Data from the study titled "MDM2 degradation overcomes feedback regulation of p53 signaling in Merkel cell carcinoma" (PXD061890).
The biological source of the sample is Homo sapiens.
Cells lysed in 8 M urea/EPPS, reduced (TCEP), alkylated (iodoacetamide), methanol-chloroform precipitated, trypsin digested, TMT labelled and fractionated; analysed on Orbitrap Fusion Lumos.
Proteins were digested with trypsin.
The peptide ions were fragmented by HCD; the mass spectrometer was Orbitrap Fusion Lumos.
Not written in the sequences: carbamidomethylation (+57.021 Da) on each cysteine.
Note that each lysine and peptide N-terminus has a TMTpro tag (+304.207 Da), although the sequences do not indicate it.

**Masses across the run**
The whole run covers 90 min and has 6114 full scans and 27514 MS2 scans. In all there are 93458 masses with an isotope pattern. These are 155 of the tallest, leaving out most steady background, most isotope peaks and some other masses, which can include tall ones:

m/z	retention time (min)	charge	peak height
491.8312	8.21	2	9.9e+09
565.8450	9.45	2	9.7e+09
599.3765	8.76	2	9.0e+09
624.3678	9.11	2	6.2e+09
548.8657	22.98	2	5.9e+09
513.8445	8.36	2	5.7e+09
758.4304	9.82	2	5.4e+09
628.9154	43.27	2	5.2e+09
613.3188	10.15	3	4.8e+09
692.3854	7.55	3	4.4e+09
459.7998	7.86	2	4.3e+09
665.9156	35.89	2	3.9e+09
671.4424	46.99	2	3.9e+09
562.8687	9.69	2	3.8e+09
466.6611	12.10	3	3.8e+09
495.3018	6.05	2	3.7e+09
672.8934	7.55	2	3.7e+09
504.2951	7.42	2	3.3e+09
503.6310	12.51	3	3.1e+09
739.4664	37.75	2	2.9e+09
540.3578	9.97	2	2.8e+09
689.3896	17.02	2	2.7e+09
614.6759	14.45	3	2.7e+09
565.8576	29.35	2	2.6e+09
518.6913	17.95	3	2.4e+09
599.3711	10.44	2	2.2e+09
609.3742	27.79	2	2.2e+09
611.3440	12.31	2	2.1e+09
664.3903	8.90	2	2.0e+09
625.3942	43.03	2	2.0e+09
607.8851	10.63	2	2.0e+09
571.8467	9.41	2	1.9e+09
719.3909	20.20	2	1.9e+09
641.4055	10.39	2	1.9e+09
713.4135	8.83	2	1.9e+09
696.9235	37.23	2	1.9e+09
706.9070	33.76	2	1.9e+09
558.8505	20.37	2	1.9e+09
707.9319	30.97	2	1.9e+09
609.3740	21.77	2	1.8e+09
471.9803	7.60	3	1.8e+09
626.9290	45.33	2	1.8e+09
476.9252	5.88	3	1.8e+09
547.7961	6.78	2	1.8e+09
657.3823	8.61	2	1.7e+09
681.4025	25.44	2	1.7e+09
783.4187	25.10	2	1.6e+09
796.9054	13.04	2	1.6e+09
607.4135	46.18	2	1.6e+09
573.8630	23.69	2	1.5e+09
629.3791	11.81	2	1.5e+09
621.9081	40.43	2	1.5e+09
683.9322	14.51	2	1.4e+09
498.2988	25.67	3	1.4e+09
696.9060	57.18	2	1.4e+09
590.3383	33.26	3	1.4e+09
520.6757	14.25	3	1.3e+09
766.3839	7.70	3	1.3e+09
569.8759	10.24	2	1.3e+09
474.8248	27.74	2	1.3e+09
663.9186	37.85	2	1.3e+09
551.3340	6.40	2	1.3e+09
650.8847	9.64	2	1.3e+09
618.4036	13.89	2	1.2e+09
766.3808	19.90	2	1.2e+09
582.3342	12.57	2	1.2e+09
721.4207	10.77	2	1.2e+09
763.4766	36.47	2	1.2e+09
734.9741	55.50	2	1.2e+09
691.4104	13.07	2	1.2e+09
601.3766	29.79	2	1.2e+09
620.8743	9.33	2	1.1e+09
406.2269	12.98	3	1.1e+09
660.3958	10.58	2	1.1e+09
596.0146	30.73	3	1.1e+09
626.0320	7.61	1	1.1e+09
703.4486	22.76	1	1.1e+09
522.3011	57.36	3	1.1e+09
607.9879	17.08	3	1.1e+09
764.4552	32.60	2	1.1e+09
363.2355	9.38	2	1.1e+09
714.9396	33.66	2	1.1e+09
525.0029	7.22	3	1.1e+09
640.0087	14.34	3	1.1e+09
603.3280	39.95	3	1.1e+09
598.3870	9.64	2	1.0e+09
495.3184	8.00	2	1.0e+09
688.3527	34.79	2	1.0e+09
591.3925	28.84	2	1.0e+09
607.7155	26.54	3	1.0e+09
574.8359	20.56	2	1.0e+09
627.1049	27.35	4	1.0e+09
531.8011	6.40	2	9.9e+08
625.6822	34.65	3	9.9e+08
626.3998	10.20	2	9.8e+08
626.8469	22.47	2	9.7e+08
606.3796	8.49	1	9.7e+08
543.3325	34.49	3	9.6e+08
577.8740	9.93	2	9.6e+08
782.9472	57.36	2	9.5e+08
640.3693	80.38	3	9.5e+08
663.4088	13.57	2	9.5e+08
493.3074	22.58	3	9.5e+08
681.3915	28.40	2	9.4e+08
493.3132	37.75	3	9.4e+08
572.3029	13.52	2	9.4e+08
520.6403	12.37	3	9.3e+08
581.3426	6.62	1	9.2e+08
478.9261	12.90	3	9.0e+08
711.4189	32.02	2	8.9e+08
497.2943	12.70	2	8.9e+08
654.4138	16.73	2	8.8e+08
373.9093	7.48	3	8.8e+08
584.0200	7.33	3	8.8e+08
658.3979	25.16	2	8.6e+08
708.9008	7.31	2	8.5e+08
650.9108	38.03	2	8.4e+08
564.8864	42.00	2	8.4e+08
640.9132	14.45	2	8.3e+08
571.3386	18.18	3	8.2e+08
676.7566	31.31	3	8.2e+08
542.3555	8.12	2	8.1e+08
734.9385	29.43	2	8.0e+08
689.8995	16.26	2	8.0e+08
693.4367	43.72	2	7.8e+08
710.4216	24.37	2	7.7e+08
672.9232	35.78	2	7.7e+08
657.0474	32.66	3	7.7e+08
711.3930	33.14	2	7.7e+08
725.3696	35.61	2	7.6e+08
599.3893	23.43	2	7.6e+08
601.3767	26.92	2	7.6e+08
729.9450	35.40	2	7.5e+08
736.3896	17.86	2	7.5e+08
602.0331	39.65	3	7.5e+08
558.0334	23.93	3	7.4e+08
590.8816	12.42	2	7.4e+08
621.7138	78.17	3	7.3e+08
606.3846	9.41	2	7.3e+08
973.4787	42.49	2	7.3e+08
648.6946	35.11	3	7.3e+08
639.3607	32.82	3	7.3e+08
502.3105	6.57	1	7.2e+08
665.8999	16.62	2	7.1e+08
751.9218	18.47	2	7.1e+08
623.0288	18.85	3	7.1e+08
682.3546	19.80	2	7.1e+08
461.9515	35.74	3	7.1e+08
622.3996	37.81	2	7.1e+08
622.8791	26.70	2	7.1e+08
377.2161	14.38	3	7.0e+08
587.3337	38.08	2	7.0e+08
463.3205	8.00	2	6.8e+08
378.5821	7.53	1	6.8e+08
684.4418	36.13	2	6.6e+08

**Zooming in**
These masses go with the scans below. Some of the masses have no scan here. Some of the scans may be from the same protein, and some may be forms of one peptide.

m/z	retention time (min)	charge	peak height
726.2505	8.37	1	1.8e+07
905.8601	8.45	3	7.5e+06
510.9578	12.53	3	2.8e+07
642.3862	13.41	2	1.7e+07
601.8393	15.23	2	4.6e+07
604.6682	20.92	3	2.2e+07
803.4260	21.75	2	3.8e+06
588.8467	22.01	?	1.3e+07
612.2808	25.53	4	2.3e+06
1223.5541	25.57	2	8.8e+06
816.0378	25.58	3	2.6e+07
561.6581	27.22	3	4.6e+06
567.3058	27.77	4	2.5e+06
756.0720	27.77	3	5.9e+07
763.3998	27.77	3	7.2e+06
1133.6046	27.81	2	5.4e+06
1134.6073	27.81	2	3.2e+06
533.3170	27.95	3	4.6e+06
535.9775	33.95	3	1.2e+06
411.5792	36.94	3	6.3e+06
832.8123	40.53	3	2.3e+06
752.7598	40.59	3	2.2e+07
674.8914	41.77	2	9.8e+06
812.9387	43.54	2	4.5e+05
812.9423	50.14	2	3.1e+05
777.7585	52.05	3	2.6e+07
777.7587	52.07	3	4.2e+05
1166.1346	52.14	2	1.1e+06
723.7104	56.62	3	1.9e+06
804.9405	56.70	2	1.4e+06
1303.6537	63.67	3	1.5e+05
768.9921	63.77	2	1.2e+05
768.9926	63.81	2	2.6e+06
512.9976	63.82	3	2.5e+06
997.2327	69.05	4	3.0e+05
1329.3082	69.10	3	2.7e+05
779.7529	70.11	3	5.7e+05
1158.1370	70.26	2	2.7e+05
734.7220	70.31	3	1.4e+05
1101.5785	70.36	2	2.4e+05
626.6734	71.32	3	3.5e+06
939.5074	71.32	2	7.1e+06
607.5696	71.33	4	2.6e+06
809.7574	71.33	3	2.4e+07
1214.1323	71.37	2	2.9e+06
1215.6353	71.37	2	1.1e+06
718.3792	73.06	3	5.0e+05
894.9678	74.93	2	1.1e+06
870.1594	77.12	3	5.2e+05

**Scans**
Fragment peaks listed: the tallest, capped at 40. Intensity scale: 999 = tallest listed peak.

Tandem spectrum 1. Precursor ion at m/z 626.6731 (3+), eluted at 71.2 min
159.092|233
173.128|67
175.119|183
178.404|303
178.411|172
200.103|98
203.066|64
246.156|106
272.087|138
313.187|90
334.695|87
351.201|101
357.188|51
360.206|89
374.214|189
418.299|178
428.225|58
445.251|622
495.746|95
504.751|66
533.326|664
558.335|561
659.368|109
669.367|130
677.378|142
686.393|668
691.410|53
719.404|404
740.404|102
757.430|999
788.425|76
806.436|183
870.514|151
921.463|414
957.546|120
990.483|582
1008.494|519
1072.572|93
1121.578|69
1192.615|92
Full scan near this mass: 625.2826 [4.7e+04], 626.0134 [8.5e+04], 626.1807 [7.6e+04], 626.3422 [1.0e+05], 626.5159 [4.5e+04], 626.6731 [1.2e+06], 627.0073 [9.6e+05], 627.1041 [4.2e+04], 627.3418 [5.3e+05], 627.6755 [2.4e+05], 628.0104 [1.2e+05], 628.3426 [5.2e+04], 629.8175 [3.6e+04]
Assigned peaks: 175.119: y1+; 246.156: y2+; 374.214: y3+; 445.251: y4+; 558.335: y5+; 686.393: y6+; 757.430: y7+; 870.514: y8+; 957.546: y9+; 1072.572: y10+; 418.299: b1+; 533.326: b2+; 719.404: b3+; 806.436: b4+; 921.463: b5+; 1008.494: b6+; 1121.578: b7+; 1192.615: b8+; 357.188: y3-NH3+; 428.225: y4-NH3+; 669.367: y6-NH3+; 740.404: y7-NH3+; 788.425: b4-H2O+; 990.483: b6-H2O+; 691.410: a3+; 200.103: internal AQ; 203.066: internal SD; 313.187: internal LAQ; 159.092: imm W
Sequence: LDWSDSLAQLAQAR
ID confidence: 0.99
Source protein: C-type lectin domain family 18 member A (CLEC18A, A5D8T8) (or a close relative)

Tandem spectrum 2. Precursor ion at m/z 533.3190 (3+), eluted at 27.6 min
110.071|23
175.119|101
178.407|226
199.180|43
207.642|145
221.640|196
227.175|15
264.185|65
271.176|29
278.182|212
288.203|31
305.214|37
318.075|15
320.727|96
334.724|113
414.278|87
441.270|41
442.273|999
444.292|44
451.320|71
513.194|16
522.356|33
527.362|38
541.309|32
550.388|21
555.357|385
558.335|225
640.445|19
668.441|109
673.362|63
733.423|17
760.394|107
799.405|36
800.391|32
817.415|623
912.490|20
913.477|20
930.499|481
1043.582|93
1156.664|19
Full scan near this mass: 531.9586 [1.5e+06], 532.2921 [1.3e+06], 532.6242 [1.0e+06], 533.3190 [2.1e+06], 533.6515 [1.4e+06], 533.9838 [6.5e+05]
Assigned peaks: 175.119: y1+; 288.203: y2+; 444.292: y4+; 558.335: y5+; 673.362: y6+; 760.394: y7+; 817.415: y8+; 930.499: y9+; 1043.582: y10+; 1156.664: y11+; 442.273: b1+; 221.640: b1++; 555.357: b2+; 278.182: b2++; 668.441: b3+; 334.724: b3++; 271.176: y2-NH3+; 541.309: y5-NH3+; 799.405: y8-H2O+; 800.391: y8-NH3+; 912.490: y9-H2O+; 913.477: y9-NH3+; 414.278: a1+; 527.362: a2+; 640.445: a3+; 199.180: internal LL-CO; 227.175: internal LL; 110.071: imm H; 305.214: cleaved tag
Sequence: HLLLGSDNGVIR
ID confidence: 0.99
Source protein: WD repeat-containing protein 81 (WDR81, Q562E7)

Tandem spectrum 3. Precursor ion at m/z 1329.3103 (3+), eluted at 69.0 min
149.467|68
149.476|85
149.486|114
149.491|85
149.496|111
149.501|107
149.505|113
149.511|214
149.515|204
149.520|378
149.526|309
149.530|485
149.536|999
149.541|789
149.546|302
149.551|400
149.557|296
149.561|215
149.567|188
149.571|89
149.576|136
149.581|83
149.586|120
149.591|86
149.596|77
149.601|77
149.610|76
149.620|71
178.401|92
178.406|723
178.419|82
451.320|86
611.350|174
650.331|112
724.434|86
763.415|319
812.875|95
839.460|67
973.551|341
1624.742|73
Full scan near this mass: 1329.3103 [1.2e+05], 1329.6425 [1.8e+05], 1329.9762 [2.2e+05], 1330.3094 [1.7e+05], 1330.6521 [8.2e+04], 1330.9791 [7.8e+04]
Assigned peaks: 451.320: y1+; 611.350: y2+; 724.434: y3+; 839.460: y4+; 1624.742: y11+; 812.875: y11++; 650.331: b3+; 763.415: b4+; 973.551: b6+
Sequence: EDTIPIPSLTSCTETSDPLPTNENDDDICK
ID confidence: 0.90
Source protein: Eukaryotic translation initiation factor 4 gamma 3 (EIF4G3, O43432)

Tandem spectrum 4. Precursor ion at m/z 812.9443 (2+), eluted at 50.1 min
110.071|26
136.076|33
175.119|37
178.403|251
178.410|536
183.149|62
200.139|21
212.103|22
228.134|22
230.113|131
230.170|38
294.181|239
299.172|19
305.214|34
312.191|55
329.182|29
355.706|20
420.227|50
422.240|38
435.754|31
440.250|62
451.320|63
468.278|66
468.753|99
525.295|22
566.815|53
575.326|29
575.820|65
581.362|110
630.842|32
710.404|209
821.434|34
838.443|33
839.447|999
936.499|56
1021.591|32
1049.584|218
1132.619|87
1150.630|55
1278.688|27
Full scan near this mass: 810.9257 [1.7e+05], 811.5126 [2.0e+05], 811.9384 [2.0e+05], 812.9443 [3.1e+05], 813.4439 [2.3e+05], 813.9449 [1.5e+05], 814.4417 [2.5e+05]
Assigned peaks: 468.278: b1+; 581.362: b2+; 710.404: b3+; 839.447: b4+; 936.499: b5+; 1049.584: b6+; 1150.630: b7+; 1278.688: b8+; 230.113: y3-H2O+; 329.182: y4-H2O+; 821.434: b4-H2O+; 1132.619: b7-H2O+; 1021.591: a6+; 200.139: internal QV-CO; 228.134: internal QV; 294.181: internal PLT-H2O; 299.172: internal QVA; 312.191: internal PLT; 440.250: internal PLTQ; 136.076: imm Y; 305.214: cleaved tag
Sequence: YLEEPLTQVAAS
ID confidence: 0.99
Source protein: Ragulator complex protein LAMTOR2 (LAMTOR2, Q9Y2Q5)

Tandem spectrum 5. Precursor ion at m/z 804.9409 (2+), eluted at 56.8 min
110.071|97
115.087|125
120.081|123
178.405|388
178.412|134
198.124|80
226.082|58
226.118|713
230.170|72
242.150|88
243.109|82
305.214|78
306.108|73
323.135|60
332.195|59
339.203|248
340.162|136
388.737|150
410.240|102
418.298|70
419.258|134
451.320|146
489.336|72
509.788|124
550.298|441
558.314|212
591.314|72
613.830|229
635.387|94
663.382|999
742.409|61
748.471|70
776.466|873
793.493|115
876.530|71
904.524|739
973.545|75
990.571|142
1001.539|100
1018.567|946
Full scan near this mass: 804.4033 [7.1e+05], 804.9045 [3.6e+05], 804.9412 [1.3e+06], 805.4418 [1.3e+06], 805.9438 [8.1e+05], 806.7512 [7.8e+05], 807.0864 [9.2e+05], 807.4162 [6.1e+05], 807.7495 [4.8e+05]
Assigned peaks: 591.314: y5+; 419.258: b1+; 550.298: b2+; 663.382: b3+; 776.466: b4+; 904.524: b5+; 1018.567: b6+; 1001.539: b6-NH3+; 635.387: a3+; 748.471: a4+; 876.530: a5+; 990.571: a6+; 198.124: internal PQ-CO; 226.118: internal PQ; 242.150: internal LQ; 243.109: internal QN; 339.203: internal PQL; 340.162: internal QNP; 410.240: internal PQLA; 305.214: cleaved tag
Sequence: NMLLQNPQLAY
ID confidence: 0.99
Source protein: Cleavage stimulation factor subunit 2 (CSTF2, P33240) (or a close relative)

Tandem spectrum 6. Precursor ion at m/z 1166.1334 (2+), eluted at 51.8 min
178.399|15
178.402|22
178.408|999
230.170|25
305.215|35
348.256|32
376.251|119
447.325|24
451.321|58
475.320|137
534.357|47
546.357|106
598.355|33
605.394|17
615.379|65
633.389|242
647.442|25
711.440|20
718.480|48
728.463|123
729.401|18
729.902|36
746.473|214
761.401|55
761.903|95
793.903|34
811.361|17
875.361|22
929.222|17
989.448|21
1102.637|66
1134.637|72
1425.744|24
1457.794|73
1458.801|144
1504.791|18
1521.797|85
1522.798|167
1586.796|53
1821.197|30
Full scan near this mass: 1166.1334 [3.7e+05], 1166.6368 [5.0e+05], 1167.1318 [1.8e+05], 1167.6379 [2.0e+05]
Assigned peaks: 451.321: y1+; 598.355: y2+; 711.440: y3+; 376.251: b1+; 475.320: b2+; 546.357: b3+; 633.389: b4+; 746.473: b5+; 534.357: y2-CH4SO+; 647.442: y3-CH4SO+; 1521.797: y10-CH4SO+; 615.379: b4-H2O+; 728.463: b5-H2O+; 348.256: a1+; 447.325: a2+; 605.394: a4+; 718.480: a5+; 305.215: cleaved tag
Sequence: AVASLPPEQM(ox)FELM(ox)K
ID confidence: 0.99
Source protein: Cleavage stimulation factor subunit 2 (CSTF2, P33240) (or a close relative)

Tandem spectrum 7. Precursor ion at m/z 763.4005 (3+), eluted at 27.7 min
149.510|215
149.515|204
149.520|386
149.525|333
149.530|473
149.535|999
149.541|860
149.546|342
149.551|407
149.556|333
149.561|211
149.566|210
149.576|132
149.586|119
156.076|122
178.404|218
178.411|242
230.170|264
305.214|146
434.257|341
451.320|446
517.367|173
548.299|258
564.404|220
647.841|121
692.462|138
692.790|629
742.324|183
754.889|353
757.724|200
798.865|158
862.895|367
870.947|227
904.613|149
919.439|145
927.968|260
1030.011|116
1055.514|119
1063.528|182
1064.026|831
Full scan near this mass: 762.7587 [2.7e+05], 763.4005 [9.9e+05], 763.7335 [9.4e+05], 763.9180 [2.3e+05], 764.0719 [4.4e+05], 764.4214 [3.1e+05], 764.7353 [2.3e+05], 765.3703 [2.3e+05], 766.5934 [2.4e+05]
Assigned peaks: 451.320: y1+; 564.404: y2+; 692.462: y3+; 904.613: y5+; 870.947: y12++; 927.968: y13++; 434.257: b1+; 548.299: b2+; 757.724: p-NH3+++; 305.214: cleaved tag
Sequence: ENPCQEQGDVIQIK + a sodium ion in place of a proton (+21.982 Da) (site open)
ID confidence: 0.40
Source protein: Negative elongation factor A (NELFA, Q9H3P2), if the peptide is right

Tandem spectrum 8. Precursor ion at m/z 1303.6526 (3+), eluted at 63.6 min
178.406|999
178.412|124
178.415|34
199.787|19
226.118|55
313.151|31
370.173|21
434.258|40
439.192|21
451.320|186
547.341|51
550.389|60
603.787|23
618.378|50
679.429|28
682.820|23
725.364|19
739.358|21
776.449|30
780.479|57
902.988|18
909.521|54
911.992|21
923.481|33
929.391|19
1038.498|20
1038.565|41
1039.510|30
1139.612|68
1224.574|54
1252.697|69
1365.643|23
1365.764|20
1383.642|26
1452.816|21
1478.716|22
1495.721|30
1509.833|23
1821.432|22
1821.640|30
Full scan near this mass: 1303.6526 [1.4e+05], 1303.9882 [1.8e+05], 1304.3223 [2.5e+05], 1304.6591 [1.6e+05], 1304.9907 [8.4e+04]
Assigned peaks: 451.320: y1+; 550.389: y2+; 679.429: y3+; 780.479: y4+; 909.521: y5+; 1038.565: y6+; 1139.612: y7+; 1252.697: y8+; 1452.816: y10+; 1509.833: y11+; 434.258: b1+; 547.341: b2+; 618.378: b3+; 776.449: b5+; 923.481: b6+; 1224.574: b9+; 1495.721: b12+; 313.151: internal SPQ; 370.173: internal PQSG
Sequence: ELAGTM(ox)DGEGTLFQTESPQSGSILTEETEVK
ID confidence: 0.99
Source protein: Pre-B-cell leukemia transcription factor-interacting protein 1 (PBXIP1, Q96AQ6)

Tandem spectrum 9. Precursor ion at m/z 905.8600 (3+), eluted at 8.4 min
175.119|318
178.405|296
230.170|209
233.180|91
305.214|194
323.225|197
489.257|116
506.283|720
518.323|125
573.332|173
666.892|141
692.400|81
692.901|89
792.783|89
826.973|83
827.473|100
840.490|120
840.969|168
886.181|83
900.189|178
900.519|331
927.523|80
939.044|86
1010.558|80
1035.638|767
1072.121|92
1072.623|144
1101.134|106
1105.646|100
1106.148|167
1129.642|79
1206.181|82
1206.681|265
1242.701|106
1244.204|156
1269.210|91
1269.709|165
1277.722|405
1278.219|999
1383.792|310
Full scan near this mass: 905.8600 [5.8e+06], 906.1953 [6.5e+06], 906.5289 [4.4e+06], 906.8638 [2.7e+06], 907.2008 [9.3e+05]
Assigned peaks: none
Sequence: none found

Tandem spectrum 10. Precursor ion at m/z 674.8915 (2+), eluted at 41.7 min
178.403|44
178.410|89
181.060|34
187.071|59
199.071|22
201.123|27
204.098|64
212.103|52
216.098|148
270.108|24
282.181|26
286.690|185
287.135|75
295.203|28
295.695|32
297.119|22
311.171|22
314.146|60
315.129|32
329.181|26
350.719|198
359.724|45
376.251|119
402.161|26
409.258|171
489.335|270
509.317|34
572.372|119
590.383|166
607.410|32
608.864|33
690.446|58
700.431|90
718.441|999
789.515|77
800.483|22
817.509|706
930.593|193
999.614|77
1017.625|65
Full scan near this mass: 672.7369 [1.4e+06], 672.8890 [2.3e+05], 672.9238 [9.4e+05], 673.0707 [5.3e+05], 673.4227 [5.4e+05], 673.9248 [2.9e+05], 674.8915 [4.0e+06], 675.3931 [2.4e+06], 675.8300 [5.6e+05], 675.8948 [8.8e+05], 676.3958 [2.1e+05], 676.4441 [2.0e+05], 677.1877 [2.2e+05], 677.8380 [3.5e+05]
Assigned peaks: 204.098: y2+; 376.251: b1+; 489.335: b2+; 590.383: b3+; 718.441: b4+; 817.509: b5+; 930.593: b6+; 1017.625: b7+; 187.071: y2-NH3+; 314.146: y3-H2O+; 315.129: y3-NH3+; 402.161: y4-NH3+; 572.372: b3-H2O+; 700.431: b4-H2O+; 800.483: b5-NH3+; 999.614: b7-H2O+; 690.446: a4+; 789.515: a5+; 201.123: internal LS; 216.098: internal SQ; 287.135: internal SQA; 311.171: internal TQV-H2O; 329.181: internal TQV
Sequence: ALTQVLSQAN
ID confidence: 0.99
Source protein: Ragulator complex protein LAMTOR2 (LAMTOR2, Q9Y2Q5)

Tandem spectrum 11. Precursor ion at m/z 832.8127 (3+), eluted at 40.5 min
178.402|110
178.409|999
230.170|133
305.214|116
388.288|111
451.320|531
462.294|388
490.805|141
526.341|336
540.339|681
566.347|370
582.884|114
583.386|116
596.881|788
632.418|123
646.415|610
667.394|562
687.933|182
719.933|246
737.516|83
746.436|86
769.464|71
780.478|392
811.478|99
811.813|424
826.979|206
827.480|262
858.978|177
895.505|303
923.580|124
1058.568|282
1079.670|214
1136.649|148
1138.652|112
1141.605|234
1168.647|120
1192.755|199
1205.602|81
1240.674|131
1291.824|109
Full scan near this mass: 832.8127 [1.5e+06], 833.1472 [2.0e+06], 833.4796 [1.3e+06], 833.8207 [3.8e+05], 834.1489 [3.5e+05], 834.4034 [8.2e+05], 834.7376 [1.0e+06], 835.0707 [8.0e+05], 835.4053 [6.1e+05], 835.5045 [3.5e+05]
Assigned peaks: 451.320: y1+; 566.347: y2+; 667.394: y3+; 780.478: y4+; 895.505: y5+; 1058.568: y6+; 1205.602: y7+; 737.516: b1+; 923.580: b3+; 462.294: b3++; 490.805: b4++; 1079.670: b5+; 540.339: b5++; 1192.755: b6+; 596.881: b6++; 1291.824: b7+; 646.415: b7++; 719.933: b8++; 858.978: b10++; 1141.605: y7-CH4SO+; 1240.674: y8-CH4SO+; 811.478: p-CH4SO+++; 305.214: cleaved tag
Sequence: KADGVIVM(ox)YDLTDK
ID confidence: 0.99
Source protein: EF-hand calcium-binding domain-containing protein 4B (CRACR2A, Q9BSW2)

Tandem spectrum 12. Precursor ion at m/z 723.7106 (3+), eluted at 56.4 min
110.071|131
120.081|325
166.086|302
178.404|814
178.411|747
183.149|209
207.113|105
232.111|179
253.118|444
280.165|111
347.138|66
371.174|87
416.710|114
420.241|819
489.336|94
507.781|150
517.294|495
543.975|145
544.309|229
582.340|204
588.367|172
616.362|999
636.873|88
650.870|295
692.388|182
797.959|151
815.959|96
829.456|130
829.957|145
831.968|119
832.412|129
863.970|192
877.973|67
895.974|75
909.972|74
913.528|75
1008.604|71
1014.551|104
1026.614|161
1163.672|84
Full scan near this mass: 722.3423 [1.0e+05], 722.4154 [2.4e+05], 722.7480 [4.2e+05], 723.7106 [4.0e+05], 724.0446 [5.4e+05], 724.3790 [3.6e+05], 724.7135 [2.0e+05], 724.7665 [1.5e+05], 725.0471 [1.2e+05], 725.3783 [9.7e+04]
Assigned peaks: 166.086: y1+; 253.118: y2+; 420.241: b1+; 517.294: b2+; 616.362: b3+; 913.528: b6+; 1026.614: b7+; 1163.672: b8+; 582.340: b8++; 650.870: b9++; 829.456: b12++; 1008.604: b7-H2O+; 588.367: a3+; 347.138: internal CVS; 371.174: internal PIC; 110.071: imm H; 120.081: imm F; 829.957: b12++ iso1
Sequence: DPVPLSIHHM(ox)PICVSF
ID confidence: 0.95
Source protein: Exosome complex component RRP45 (EXOSC9, Q06265)

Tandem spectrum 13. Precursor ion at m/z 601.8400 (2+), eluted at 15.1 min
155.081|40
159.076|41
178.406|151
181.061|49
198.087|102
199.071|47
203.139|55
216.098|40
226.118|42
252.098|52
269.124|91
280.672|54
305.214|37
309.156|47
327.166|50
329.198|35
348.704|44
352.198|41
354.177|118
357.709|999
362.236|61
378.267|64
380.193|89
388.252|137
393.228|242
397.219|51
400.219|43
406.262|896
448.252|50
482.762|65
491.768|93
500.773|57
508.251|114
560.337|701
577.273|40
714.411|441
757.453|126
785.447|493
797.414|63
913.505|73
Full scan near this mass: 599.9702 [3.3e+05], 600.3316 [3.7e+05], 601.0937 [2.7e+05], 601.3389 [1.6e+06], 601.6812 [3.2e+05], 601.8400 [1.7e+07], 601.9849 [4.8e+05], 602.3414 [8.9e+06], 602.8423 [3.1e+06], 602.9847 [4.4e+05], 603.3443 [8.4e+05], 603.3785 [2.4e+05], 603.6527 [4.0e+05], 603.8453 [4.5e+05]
Assigned peaks: 203.139: y2+; 797.414: y9+; 406.262: b1+; 560.337: b3+; 714.411: b5+; 785.447: b6+; 913.505: b7+; 400.219: y4-H2O+; 378.267: a1+; 757.453: a6+; 155.081: internal PG; 159.076: internal SA; 198.087: internal QS-H2O; 216.098: internal QS; 226.118: internal PGA; 309.156: internal PGPG; 354.177: internal PGAQ; 380.193: internal PGPGA; 508.251: internal PGPGAQ; 305.214: cleaved tag
Sequence: TPGPGAQSAL
ID confidence: 0.99
Source protein: Small ribosomal subunit protein uS11 (RPS14, P62263)

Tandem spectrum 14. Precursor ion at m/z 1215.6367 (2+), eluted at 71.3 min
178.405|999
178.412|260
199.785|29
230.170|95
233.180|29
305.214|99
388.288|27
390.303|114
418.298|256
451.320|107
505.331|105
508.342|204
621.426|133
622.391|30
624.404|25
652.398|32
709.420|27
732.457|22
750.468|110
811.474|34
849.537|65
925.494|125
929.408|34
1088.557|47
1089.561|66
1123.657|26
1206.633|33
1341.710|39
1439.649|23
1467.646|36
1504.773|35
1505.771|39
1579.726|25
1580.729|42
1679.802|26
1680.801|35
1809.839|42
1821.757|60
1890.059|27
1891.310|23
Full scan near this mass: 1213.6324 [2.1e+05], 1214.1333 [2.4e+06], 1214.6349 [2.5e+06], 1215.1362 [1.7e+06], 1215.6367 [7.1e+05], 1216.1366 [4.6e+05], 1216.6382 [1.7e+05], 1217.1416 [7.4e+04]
Assigned peaks: 451.320: y1+; 508.342: y2+; 621.426: y3+; 750.468: y4+; 849.537: y5+; 418.298: b1+; 505.331: b2+; 652.398: b3+; 709.420: b4+; 925.494: b6+; 1088.557: b7+; 732.457: y4-H2O+; 390.303: a1+; 624.404: a3+; 305.214: cleaved tag; 1089.561: b7+ iso1
Sequence: ISFGTDYGCCIVELGK with an M+3 precursor
ID confidence: 0.99
Source protein: Exosome complex component RRP45 (EXOSC9, Q06265)

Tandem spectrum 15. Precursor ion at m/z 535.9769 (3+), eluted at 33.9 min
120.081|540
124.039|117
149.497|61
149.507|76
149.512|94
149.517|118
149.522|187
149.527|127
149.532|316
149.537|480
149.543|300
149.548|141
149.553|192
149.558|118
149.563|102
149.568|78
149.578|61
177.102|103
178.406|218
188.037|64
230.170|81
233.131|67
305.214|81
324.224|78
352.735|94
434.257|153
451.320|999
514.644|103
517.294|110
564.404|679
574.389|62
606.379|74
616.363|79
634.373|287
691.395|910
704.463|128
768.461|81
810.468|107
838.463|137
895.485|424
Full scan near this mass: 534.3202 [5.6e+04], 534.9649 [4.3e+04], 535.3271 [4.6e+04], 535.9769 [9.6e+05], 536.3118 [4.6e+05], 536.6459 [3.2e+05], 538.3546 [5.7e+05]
Assigned peaks: 451.320: y1+; 564.404: y2+; 768.461: y4+; 434.257: b1+; 634.373: b3+; 691.395: b4+; 838.463: b5+; 895.485: b6+; 704.463: y4-CH4SO+; 517.294: b2-H2O+; 616.363: b3-H2O+; 606.379: a3+; 810.468: a5+; 514.644: p-CH4SO+++; 120.081: imm F; 305.214: cleaved tag
Sequence: ETVGFGM(ox)LK
ID confidence: 0.99
Source protein: Ragulator complex protein LAMTOR2 (LAMTOR2, Q9Y2Q5)

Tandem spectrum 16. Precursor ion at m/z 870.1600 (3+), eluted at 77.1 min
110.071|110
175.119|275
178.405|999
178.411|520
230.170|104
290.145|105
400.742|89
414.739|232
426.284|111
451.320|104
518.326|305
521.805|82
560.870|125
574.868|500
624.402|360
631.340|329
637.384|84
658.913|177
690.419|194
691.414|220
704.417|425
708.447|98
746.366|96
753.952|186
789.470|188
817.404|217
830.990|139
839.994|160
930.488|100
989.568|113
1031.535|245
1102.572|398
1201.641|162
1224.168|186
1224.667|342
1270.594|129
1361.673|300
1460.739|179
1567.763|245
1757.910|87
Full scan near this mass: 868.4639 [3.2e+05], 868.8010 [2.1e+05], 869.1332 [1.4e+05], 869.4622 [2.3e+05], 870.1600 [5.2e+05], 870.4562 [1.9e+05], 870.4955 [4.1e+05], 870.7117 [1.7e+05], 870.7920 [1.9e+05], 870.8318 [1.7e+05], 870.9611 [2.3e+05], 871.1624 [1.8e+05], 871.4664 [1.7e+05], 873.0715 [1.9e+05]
Assigned peaks: 175.119: y1+; 290.145: y2+; 631.340: y5+; 746.366: y6+; 817.404: y7+; 930.488: y8+; 1031.535: y9+; 1102.572: y10+; 1201.641: y11+; 1361.673: y12+; 1460.739: y13+; 1757.910: y16+; 426.284: b2++; 518.326: b4++; 574.868: b5++; 624.402: b6++; 704.417: b7++; 753.952: b8++; 789.470: b9++; 839.994: b10++; 989.568: b13++; 830.990: b10-H2O++
Sequence: KNPSLVCVATIADIVEDR
ID confidence: 0.99
Source protein: Lethal(3)malignant brain tumor-like protein 4 (L3MBTL4, Q8NA19)

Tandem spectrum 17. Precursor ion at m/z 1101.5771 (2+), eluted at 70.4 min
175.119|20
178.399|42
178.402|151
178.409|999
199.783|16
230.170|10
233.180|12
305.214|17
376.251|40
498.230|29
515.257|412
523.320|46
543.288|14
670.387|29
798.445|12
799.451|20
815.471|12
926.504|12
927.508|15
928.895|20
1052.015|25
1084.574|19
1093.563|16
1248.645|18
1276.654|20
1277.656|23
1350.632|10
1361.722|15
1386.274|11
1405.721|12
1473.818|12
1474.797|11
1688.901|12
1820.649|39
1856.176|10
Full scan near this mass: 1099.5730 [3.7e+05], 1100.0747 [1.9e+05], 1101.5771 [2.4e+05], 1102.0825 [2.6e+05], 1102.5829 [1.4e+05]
Assigned peaks: 175.119: y1+; 515.257: y4+; 1276.654: y11+; 376.251: b1+; 523.320: b2+; 670.387: b3+; 798.445: b4+; 926.504: b5+; 1084.574: b7+; 498.230: y4-NH3+; 305.214: cleaved tag; 1277.656: y11+ iso1
Sequence: AFFQQGTYLLVDPNER
ID confidence: 0.99
Source protein: Exosome complex component RRP45 (EXOSC9, Q06265)

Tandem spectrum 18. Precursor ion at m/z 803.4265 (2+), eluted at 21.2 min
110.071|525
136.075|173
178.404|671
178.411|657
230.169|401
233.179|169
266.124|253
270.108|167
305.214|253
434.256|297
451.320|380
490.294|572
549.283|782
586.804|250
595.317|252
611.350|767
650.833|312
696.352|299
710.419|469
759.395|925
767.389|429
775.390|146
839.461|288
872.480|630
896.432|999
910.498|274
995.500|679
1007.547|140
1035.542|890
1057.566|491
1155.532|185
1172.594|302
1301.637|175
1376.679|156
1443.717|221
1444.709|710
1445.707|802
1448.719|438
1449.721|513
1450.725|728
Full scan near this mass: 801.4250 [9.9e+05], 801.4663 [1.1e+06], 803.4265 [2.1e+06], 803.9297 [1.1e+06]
Assigned peaks: 451.320: y1+; 611.350: y2+; 710.419: y3+; 839.461: y4+; 910.498: y5+; 1057.566: y6+; 1172.594: y7+; 586.804: y7++; 434.256: b1+; 549.283: b2+; 696.352: b3+; 767.389: b4+; 896.432: b5+; 995.500: b6+; 1155.532: b7+; 305.214: cleaved tag
Sequence: EDFAEVCK
ID confidence: 0.99
Source protein: Multiple myeloma tumor-associated protein 2 (MMTAG2, Q9BU76)

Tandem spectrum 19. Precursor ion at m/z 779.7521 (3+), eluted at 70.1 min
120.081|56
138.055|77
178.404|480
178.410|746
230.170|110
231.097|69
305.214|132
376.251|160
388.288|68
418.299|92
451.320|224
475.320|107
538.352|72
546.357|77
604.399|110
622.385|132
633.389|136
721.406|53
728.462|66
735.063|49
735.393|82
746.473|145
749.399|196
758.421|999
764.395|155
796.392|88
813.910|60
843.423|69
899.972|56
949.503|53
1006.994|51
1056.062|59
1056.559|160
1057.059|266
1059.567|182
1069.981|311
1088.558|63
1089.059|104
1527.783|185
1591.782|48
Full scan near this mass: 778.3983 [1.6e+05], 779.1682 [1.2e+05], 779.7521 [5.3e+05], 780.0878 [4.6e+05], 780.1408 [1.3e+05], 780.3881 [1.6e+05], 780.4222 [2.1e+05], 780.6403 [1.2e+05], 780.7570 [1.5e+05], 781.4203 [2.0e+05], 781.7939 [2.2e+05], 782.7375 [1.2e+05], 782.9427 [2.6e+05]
Assigned peaks: 451.320: y1+; 1591.782: y10+; 796.392: y10++; 376.251: b1+; 475.320: b2+; 546.357: b3+; 633.389: b4+; 746.473: b5+; 1527.783: y10-CH4SO+; 764.395: y10-CH4SO++; 728.462: b5-H2O+; 758.421: p-CH4SO+++; 120.081: imm F; 305.214: cleaved tag
Sequence: AVASLPPEQMFELM(ox)K plus a sodium ion in place of a proton (+21.982 Da), site not determined
ID confidence: 0.35
Source protein: Cleavage stimulation factor subunit 2 (CSTF2, P33240) (or a close relative), if the peptide is right

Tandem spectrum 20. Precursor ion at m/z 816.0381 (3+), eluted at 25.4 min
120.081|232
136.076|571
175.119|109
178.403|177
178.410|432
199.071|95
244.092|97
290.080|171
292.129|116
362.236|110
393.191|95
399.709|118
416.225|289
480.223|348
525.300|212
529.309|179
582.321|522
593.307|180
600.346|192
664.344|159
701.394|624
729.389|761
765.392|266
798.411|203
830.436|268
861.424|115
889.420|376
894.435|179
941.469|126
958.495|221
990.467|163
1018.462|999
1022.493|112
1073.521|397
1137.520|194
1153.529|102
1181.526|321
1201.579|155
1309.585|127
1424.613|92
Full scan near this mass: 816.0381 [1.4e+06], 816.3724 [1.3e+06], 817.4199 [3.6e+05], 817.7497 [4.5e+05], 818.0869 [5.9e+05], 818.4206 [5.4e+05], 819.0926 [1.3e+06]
Assigned peaks: 175.119: y1+; 393.191: y3+; 480.223: y4+; 593.307: y5+; 664.344: y6+; 765.392: y7+; 894.435: y8+; 1022.493: y9+; 1137.520: y10+; 362.236: b1+; 525.300: b2+; 582.321: b3+; 729.389: b4+; 889.420: b5+; 1018.462: b6+; 1181.526: b7+; 1309.585: b8+; 1424.613: b9+; 416.225: y4-CH4SO+; 529.309: y5-CH4SO+; 600.346: y6-CH4SO+; 830.436: y8-CH4SO+; 958.495: y9-CH4SO+; 1073.521: y10-CH4SO+; 1201.579: y11-CH4SO+; 701.394: a4+; 861.424: a5+; 990.467: a6+; 1153.529: a7+; 244.092: internal QD; 290.080: internal CE; 292.129: internal YQ; 120.081: imm F; 136.076: imm Y
Sequence: GYGFCEYQDQETALSAM(ox)R
ID confidence: 0.99
Source protein: Cleavage stimulation factor subunit 2 (CSTF2, P33240) (or a close relative)

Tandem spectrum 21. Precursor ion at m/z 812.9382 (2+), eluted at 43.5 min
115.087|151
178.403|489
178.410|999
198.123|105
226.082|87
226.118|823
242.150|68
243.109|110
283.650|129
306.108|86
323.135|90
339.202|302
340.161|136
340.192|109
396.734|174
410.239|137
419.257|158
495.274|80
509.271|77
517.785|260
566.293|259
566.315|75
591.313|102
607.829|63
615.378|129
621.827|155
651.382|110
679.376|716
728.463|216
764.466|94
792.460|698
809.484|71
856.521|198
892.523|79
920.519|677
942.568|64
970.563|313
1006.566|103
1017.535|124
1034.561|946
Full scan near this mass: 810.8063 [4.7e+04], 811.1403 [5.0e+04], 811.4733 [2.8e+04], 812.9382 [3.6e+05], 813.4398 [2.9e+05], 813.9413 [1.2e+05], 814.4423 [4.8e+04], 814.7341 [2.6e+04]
Against scan 5, this peptide measures about 15.99 Da heavier. Shared peaks include that scan's b1+ and y5+. Moved by the same mass: that scan's b2+ to 566.293, b3+ to 679.376, b4+ to 792.460, b5+ to 920.519, b6+ to 1034.561.
Assigned peaks: 591.313: y5+; 419.257: b1+; 566.293: b2+; 679.376: b3+; 792.460: b4+; 920.519: b5+; 1034.561: b6+; 615.378: b3-CH4SO+; 728.463: b4-CH4SO+; 856.521: b5-CH4SO+; 970.563: b6-CH4SO+; 1017.535: b6-NH3+; 651.382: a3+; 764.466: a4+; 892.523: a5+; 1006.566: a6+; 339.202: internal PQL; 340.161: internal QNP; 410.239: internal PQLA
Sequence: NM(ox)LLQNPQLAY
ID confidence: 0.99
Source protein: Cleavage stimulation factor subunit 2 (CSTF2, P33240) (or a close relative)

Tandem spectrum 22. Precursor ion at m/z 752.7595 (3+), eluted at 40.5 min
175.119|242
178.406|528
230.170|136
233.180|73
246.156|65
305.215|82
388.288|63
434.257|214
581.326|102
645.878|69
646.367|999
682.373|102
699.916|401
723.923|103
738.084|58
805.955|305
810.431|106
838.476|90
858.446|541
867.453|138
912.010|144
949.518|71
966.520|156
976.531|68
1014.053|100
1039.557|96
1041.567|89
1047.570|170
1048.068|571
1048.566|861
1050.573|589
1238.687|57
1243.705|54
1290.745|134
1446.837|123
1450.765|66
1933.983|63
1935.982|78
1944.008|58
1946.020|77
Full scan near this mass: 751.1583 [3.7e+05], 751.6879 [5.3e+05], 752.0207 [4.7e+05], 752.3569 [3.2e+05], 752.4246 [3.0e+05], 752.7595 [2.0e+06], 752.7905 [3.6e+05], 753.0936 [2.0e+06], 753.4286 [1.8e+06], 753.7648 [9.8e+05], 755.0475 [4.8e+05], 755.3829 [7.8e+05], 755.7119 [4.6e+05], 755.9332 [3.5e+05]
Assigned peaks: 175.119: y1+; 246.156: y2+; 646.367: y5+; 858.446: y7+; 1290.745: y8+; 645.878: y8++; 1446.837: y10+; 723.923: y10++; 838.476: y12++; 912.010: y13++; 434.257: b1+; 581.326: b2+; 682.373: b3+; 810.431: b4+; 867.453: b5+; 966.520: b6+; 699.916: b7++; 805.955: b9++; 949.518: b11++; 305.215: cleaved tag
Sequence: EFTQGVKPDWTIAR
ID confidence: 0.99
Source protein: m-AAA protease-interacting protein 1, mitochondrial (MAIP1, Q8WWC4)

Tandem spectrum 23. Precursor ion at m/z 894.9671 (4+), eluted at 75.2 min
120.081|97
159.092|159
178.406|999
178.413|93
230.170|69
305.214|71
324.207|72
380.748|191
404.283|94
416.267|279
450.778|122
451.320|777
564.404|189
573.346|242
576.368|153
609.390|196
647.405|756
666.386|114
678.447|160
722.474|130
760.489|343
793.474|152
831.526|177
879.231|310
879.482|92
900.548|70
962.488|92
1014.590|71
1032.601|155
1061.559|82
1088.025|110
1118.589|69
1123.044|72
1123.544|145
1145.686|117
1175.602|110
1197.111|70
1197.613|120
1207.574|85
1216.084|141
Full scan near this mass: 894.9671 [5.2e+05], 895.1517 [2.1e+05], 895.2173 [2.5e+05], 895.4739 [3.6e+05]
Assigned peaks: 451.320: y1+; 564.404: y2+; 678.447: y3+; 793.474: y4+; 1123.044: y17++; 1216.084: y18++; 404.283: b1+; 576.368: b3+; 647.405: b4+; 760.489: b5+; 831.526: b6+; 1032.601: b8+; 1145.686: b9+; 1197.111: b20++; 1207.574: y18-NH3++; 900.548: b7-H2O+; 1014.590: b8-H2O+; 120.081: imm F; 159.092: imm W; 305.214: cleaved tag; 1123.544: y17++ iso1; 1197.613: b20++ iso1
Sequence: VTAAIASNIWAAYDRN(deam)GNQAFNEDNLK with an M+1 precursor
ID confidence: 0.70
Competing matches: VTAAIASNIWAAYDRNGN(deam)QAFNEDNLK with an M+1 precursor, probability 0.15
Source protein: Ragulator complex protein LAMTOR2 (LAMTOR2, Q9Y2Q5)

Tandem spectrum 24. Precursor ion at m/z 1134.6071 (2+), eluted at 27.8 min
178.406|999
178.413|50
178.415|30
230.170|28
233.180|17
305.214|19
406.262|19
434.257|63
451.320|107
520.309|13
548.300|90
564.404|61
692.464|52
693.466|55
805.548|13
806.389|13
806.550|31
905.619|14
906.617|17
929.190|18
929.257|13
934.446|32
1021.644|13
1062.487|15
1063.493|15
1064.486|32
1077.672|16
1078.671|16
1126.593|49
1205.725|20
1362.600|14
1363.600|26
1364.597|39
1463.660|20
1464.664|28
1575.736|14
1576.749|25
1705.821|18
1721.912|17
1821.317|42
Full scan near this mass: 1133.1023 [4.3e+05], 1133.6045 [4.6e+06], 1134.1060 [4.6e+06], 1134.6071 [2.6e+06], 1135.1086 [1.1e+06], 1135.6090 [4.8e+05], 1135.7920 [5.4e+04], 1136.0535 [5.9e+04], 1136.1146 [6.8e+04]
Assigned peaks: 451.320: y1+; 564.404: y2+; 692.464: y3+; 805.548: y4+; 434.257: b1+; 548.300: b2+; 1062.487: b6+; 1362.600: b9+; 406.262: a1+; 520.309: a2+; 305.214: cleaved tag; 693.466: y3+ iso1; 806.550: y4+ iso1; 1063.493: b6+ iso1; 1363.600: b9+ iso1; 1364.597: b9+ iso2
Sequence: ENPCQEQGDVIQIK with an M+2 precursor
ID confidence: 0.98
Source protein: Negative elongation factor A (NELFA, Q9H3P2)

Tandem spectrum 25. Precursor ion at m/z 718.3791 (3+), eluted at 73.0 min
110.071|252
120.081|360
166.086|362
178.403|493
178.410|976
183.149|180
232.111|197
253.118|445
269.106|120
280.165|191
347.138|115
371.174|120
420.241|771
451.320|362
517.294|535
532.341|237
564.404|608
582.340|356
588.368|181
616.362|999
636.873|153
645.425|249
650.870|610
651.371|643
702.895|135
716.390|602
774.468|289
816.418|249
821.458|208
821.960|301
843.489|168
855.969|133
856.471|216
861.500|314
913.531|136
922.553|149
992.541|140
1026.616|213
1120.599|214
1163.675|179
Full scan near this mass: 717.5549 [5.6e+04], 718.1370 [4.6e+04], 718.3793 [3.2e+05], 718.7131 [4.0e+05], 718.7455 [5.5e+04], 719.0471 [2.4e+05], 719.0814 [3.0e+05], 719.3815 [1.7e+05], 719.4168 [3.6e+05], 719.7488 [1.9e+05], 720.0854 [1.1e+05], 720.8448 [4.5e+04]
Relative to scan 12, the neutral mass is about 15.99 Da lighter. Recurring here: that scan's b3+, b6+, b7+, b8+, b8++, b9++, y1+ and y2+. Shifted by that mass, divided by the ion's charge: scan 12's b12++ to 821.458.
Assigned peaks: 166.086: y1+; 253.118: y2+; 420.241: b1+; 517.294: b2+; 616.362: b3+; 913.531: b6+; 1026.616: b7+; 1163.675: b8+; 582.340: b8++; 650.870: b9++; 716.390: b10++; 821.458: b12++; 588.368: a3+; 269.106: internal HM; 347.138: internal CVS; 371.174: internal PIC; 110.071: imm H; 120.081: imm F; 651.371: b9++ iso1; 821.960: b12++ iso1
Sequence: DPVPLSIHHMPICVSF
ID confidence: 0.99
Source protein: Exosome complex component RRP45 (EXOSC9, Q06265)

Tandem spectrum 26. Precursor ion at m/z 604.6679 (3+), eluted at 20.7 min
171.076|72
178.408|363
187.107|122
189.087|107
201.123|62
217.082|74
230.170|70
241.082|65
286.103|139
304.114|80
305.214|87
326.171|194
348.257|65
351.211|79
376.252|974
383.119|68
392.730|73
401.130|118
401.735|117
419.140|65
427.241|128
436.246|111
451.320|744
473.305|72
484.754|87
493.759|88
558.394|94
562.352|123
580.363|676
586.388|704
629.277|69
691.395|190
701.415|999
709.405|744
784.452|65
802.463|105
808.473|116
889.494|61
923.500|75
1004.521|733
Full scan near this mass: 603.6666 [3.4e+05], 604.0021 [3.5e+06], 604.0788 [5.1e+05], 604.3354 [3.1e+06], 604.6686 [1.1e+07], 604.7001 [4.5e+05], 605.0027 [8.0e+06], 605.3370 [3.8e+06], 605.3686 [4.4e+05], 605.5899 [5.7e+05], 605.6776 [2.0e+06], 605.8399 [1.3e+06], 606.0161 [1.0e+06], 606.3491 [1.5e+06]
Assigned peaks: 451.320: y1+; 580.363: y2+; 709.405: y3+; 808.473: y4+; 923.500: y5+; 376.252: b1+; 473.305: b2+; 586.388: b3+; 701.415: b4+; 802.463: b5+; 889.494: b6+; 1004.521: b7+; 562.352: y2-H2O+; 691.395: y3-H2O+; 784.452: b5-H2O+; 348.257: a1+; 558.394: a3+; 171.076: internal TS-H2O; 189.087: internal TS; 217.082: internal DT; 286.103: internal DTS-H2O; 304.114: internal DTS; 326.171: internal PID; 419.140: internal DTSD; 629.277: internal PIDTSD; 305.214: cleaved tag
Sequence: APIDTSDVEEK
ID confidence: 0.99
Source protein: Exosome complex component RRP45 (EXOSC9, Q06265)

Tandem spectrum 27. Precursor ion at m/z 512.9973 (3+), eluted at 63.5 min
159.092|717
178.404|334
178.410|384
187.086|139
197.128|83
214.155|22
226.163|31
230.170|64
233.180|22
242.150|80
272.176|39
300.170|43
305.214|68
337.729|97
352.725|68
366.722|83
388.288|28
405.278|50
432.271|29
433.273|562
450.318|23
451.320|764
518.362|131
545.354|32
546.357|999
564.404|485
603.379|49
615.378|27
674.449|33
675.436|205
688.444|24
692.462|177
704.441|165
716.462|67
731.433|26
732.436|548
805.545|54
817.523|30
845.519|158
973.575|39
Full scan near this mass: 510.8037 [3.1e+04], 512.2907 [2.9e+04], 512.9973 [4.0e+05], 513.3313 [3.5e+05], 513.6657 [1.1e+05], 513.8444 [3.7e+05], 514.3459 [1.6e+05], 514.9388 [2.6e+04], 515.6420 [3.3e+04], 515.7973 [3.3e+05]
Assigned peaks: 451.320: y1+; 226.163: y1++; 564.404: y2+; 692.462: y3+; 805.545: y4+; 433.273: b1+; 546.357: b2+; 732.436: b3+; 845.519: b4+; 973.575: b5+; 674.449: y3-H2O+; 675.436: y3-NH3+; 405.278: a1+; 518.362: a2+; 704.441: a3+; 817.523: a4+; 214.155: internal LQ-CO; 242.150: internal LQ; 272.176: internal LW-CO; 300.170: internal LW; 159.092: imm W; 305.214: cleaved tag
Sequence: QLWLQLK
ID confidence: 0.99
Source protein: EF-hand calcium-binding domain-containing protein 4B (CRACR2A, Q9BSW2)

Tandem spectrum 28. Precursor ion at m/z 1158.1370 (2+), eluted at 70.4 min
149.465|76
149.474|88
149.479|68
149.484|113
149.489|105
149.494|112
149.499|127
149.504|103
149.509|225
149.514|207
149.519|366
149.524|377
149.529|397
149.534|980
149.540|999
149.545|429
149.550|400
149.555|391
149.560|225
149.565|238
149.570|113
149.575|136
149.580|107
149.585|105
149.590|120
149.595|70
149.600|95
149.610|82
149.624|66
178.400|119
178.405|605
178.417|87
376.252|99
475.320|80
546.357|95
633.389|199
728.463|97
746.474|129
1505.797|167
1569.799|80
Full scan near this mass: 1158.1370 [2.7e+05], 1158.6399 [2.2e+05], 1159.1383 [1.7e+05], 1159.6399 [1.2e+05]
Against scan 6, the neutral mass is about 15.99 Da lighter. The peaks in common include scan 6's b1+, b2+, b3+, b4+ and b5+.
Assigned peaks: 1569.799: y10+; 376.252: b1+; 475.320: b2+; 546.357: b3+; 633.389: b4+; 746.474: b5+; 1505.797: y10-CH4SO+; 728.463: b5-H2O+
Sequence: AVASLPPEQM(ox)FELMK
ID confidence: 0.50
Competing matches: AVASLPPEQMFELM(ox)K, probability 0.35
Source protein: Cleavage stimulation factor subunit 2 (CSTF2, P33240) (or a close relative)

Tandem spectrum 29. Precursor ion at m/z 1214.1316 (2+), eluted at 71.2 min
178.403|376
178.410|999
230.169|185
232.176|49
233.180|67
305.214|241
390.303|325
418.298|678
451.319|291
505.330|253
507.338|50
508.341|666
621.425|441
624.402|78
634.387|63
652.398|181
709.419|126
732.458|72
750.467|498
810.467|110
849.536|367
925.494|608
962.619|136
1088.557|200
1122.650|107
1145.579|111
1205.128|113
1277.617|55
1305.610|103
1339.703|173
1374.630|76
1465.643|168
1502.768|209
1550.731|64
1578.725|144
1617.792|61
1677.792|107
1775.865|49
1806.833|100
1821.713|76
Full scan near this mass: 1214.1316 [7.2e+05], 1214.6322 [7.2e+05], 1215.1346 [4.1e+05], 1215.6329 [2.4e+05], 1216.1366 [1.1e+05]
Assigned peaks: 451.319: y1+; 508.341: y2+; 621.425: y3+; 750.467: y4+; 849.536: y5+; 962.619: y6+; 1122.650: y7+; 1339.703: y9+; 1502.768: y10+; 1617.792: y11+; 1775.865: y13+; 418.298: b1+; 505.330: b2+; 652.398: b3+; 709.419: b4+; 810.467: b5+; 925.494: b6+; 1088.557: b7+; 1145.579: b8+; 1305.610: b9+; 1465.643: b10+; 1578.725: b11+; 1677.792: b12+; 1806.833: b13+; 732.458: y4-H2O+; 634.387: b3-H2O+; 390.303: a1+; 624.402: a3+; 1277.617: a9+; 1550.731: a11+; 1205.128: p-H2O++; 305.214: cleaved tag
Sequence: ISFGTDYGCCIVELGK
ID confidence: 0.99
Source protein: Exosome complex component RRP45 (EXOSC9, Q06265)

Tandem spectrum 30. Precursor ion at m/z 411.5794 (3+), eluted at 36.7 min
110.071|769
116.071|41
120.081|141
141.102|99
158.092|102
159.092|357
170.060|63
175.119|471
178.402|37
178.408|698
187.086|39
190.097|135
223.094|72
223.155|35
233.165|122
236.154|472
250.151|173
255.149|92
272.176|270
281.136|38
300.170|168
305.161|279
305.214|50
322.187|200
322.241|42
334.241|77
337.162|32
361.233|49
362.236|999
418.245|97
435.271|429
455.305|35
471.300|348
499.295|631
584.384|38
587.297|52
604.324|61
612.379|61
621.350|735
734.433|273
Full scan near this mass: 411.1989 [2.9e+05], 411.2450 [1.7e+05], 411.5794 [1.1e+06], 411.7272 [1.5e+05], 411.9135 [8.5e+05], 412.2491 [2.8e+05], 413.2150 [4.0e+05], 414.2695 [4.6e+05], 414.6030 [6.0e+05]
Assigned peaks: 175.119: y1+; 322.187: y2+; 435.271: y3+; 621.350: y4+; 734.433: y5+; 362.236: b1+; 499.295: b2+; 250.151: b2++; 612.379: b3+; 158.092: y1-NH3+; 305.161: y2-NH3+; 418.245: y3-NH3+; 604.324: y4-NH3+; 334.241: a1+; 471.300: a2+; 584.384: a3+; 272.176: internal LW-CO; 300.170: internal LW; 110.071: imm H; 120.081: imm F; 159.092: imm W; 305.214: cleaved tag
Sequence: GHLWLFR
ID confidence: 0.99
Source protein: von Hippel-Lindau disease tumor suppressor (VHL, P40337)

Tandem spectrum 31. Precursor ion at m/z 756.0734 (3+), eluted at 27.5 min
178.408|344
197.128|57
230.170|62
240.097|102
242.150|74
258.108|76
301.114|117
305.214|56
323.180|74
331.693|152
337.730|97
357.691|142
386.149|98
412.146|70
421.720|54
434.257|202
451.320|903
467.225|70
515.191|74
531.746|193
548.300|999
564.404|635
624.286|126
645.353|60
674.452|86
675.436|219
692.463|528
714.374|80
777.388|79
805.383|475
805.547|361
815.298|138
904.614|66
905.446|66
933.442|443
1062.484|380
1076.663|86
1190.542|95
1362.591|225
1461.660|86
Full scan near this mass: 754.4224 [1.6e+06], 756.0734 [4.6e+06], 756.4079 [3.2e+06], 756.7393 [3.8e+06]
Assigned peaks: 451.320: y1+; 564.404: y2+; 692.463: y3+; 805.547: y4+; 904.614: y5+; 1076.663: y7+; 434.257: b1+; 548.300: b2+; 645.353: b3+; 805.383: b4+; 933.442: b5+; 1062.484: b6+; 1190.542: b7+; 1362.591: b9+; 1461.660: b10+; 674.452: y3-H2O+; 675.436: y3-NH3+; 777.388: a4+; 905.446: a5+; 240.097: internal QE-H2O; 242.150: internal IQ; 258.108: internal QE; 301.114: internal QGD; 386.149: internal PCQ; 515.191: internal PCQE; 305.214: cleaved tag
Sequence: ENPCQEQGDVIQIK
ID confidence: 0.99
Source protein: Negative elongation factor A (NELFA, Q9H3P2)

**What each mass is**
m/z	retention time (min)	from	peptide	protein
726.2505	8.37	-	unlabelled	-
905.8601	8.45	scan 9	unlabelled	-
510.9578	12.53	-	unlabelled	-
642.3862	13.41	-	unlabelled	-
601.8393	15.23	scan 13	TPGPGAQSAL	RPS14
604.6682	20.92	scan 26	APIDTSDVEEK	EXOSC9
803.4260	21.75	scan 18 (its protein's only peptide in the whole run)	EDFAEVCK	MMTAG2 (rests on one peptide)
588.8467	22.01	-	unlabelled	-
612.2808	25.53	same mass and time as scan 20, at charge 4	GYGFCEYQDQETALSAM(ox)R	CSTF2 (or a close relative)
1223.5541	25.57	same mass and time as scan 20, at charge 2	GYGFCEYQDQETALSAM(ox)R	CSTF2 (or a close relative)
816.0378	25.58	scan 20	GYGFCEYQDQETALSAM(ox)R	CSTF2 (or a close relative)
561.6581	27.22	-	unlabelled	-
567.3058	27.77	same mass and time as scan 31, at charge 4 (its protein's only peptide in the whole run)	ENPCQEQGDVIQIK	NELFA (rests on one peptide)
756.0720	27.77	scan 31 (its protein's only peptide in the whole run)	ENPCQEQGDVIQIK	NELFA (rests on one peptide)
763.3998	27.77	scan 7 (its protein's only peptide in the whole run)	ENPCQEQGDVIQIK with a sodium ion in place of a proton (+21.982 Da); the site is not settled (only a guess)	NELFA, if the peptide is right (rests on one peptide)
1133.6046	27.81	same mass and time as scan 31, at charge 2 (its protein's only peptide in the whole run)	ENPCQEQGDVIQIK	NELFA (rests on one peptide)
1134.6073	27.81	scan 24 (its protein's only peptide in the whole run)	ENPCQEQGDVIQIK with an M+2 precursor	NELFA (rests on one peptide)
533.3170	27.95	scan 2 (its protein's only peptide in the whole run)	HLLLGSDNGVIR	WDR81 (rests on one peptide)
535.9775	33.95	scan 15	ETVGFGM(ox)LK	LAMTOR2
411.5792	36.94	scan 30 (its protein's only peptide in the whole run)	GHLWLFR	VHL (rests on one peptide)
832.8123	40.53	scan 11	KADGVIVM(ox)YDLTDK	CRACR2A
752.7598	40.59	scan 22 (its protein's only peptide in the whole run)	EFTQGVKPDWTIAR	MAIP1 (rests on one peptide)
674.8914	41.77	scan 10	ALTQVLSQAN	LAMTOR2
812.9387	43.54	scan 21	NM(ox)LLQNPQLAY	CSTF2 (or a close relative)
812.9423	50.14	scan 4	YLEEPLTQVAAS	LAMTOR2
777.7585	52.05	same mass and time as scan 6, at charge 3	AVASLPPEQM(ox)FELM(ox)K	CSTF2 (or a close relative)
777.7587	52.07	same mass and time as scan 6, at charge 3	AVASLPPEQM(ox)FELM(ox)K	CSTF2 (or a close relative)
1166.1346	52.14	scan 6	AVASLPPEQM(ox)FELM(ox)K	CSTF2 (or a close relative)
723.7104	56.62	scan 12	DPVPLSIHHM(ox)PICVSF	EXOSC9
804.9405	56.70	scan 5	NMLLQNPQLAY	CSTF2 (or a close relative)
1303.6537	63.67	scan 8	ELAGTM(ox)DGEGTLFQTESPQSGSILTEETEVK	PBXIP1
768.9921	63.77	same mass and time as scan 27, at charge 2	QLWLQLK	CRACR2A
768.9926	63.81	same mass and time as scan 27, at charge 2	QLWLQLK	CRACR2A
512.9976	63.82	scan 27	QLWLQLK	CRACR2A
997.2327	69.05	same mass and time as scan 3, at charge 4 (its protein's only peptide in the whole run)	EDTIPIPSLTSCTETSDPLPTNENDDDICK	EIF4G3 (rests on one peptide)
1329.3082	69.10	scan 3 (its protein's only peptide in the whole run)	EDTIPIPSLTSCTETSDPLPTNENDDDICK	EIF4G3 (rests on one peptide)
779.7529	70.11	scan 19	AVASLPPEQMFELM(ox)K, carrying a sodium ion in place of a proton (+21.982 Da) at an undetermined site (only a guess)	CSTF2 (or a close relative), if the peptide is right
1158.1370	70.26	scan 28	AVASLPPEQM(ox)FELMK (site uncertain)	CSTF2 (or a close relative)
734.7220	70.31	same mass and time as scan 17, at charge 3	AFFQQGTYLLVDPNER	EXOSC9
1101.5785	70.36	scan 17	AFFQQGTYLLVDPNER	EXOSC9
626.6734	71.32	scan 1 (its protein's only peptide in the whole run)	LDWSDSLAQLAQAR	CLEC18A (or a close relative) (rests on one peptide)
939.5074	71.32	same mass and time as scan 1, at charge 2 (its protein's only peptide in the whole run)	LDWSDSLAQLAQAR	CLEC18A (or a close relative) (rests on one peptide)
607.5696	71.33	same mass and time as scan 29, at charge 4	ISFGTDYGCCIVELGK	EXOSC9
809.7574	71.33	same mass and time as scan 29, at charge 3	ISFGTDYGCCIVELGK	EXOSC9
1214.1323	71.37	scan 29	ISFGTDYGCCIVELGK	EXOSC9
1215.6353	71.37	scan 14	ISFGTDYGCCIVELGK with an M+3 precursor	EXOSC9
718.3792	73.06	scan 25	DPVPLSIHHMPICVSF	EXOSC9
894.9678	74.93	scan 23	VTAAIASNIWAAYDRN(deam)GNQAFNEDNLK with an M+1 precursor (uncertain)	LAMTOR2
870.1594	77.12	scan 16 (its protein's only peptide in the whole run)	KNPSLVCVATIADIVEDR	L3MBTL4 (rests on one peptide)

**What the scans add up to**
- Scans 4, 10, 15 and 23: 4 peptides of Ragulator complex protein LAMTOR2 (LAMTOR2, Q9Y2Q5). These scans cover residues 6-15, 44-70, 97-105 and 114-125 of its 125 residues.
- Scans 5, 6, 20, 21 and 28: 3 peptides of Cleavage stimulation factor subunit 2 (CSTF2, P33240). These scans cover residues 58-75, 131-145 and 160-170 of its 577 residues. Each could also come from a close relative. Scan 19 may belong here too.
- Scans 11 and 27: 2 peptides of EF-hand calcium-binding domain-containing protein 4B (CRACR2A, Q9BSW2). These scans cover residues 181-187 and 617-630 of its 731 residues.
- Scans 12, 14, 17, 25, 26 and 29: 4 peptides of Exosome complex component RRP45 (EXOSC9, Q06265). These scans cover residues 37-52, 181-212 and 301-311 of its 439 residues.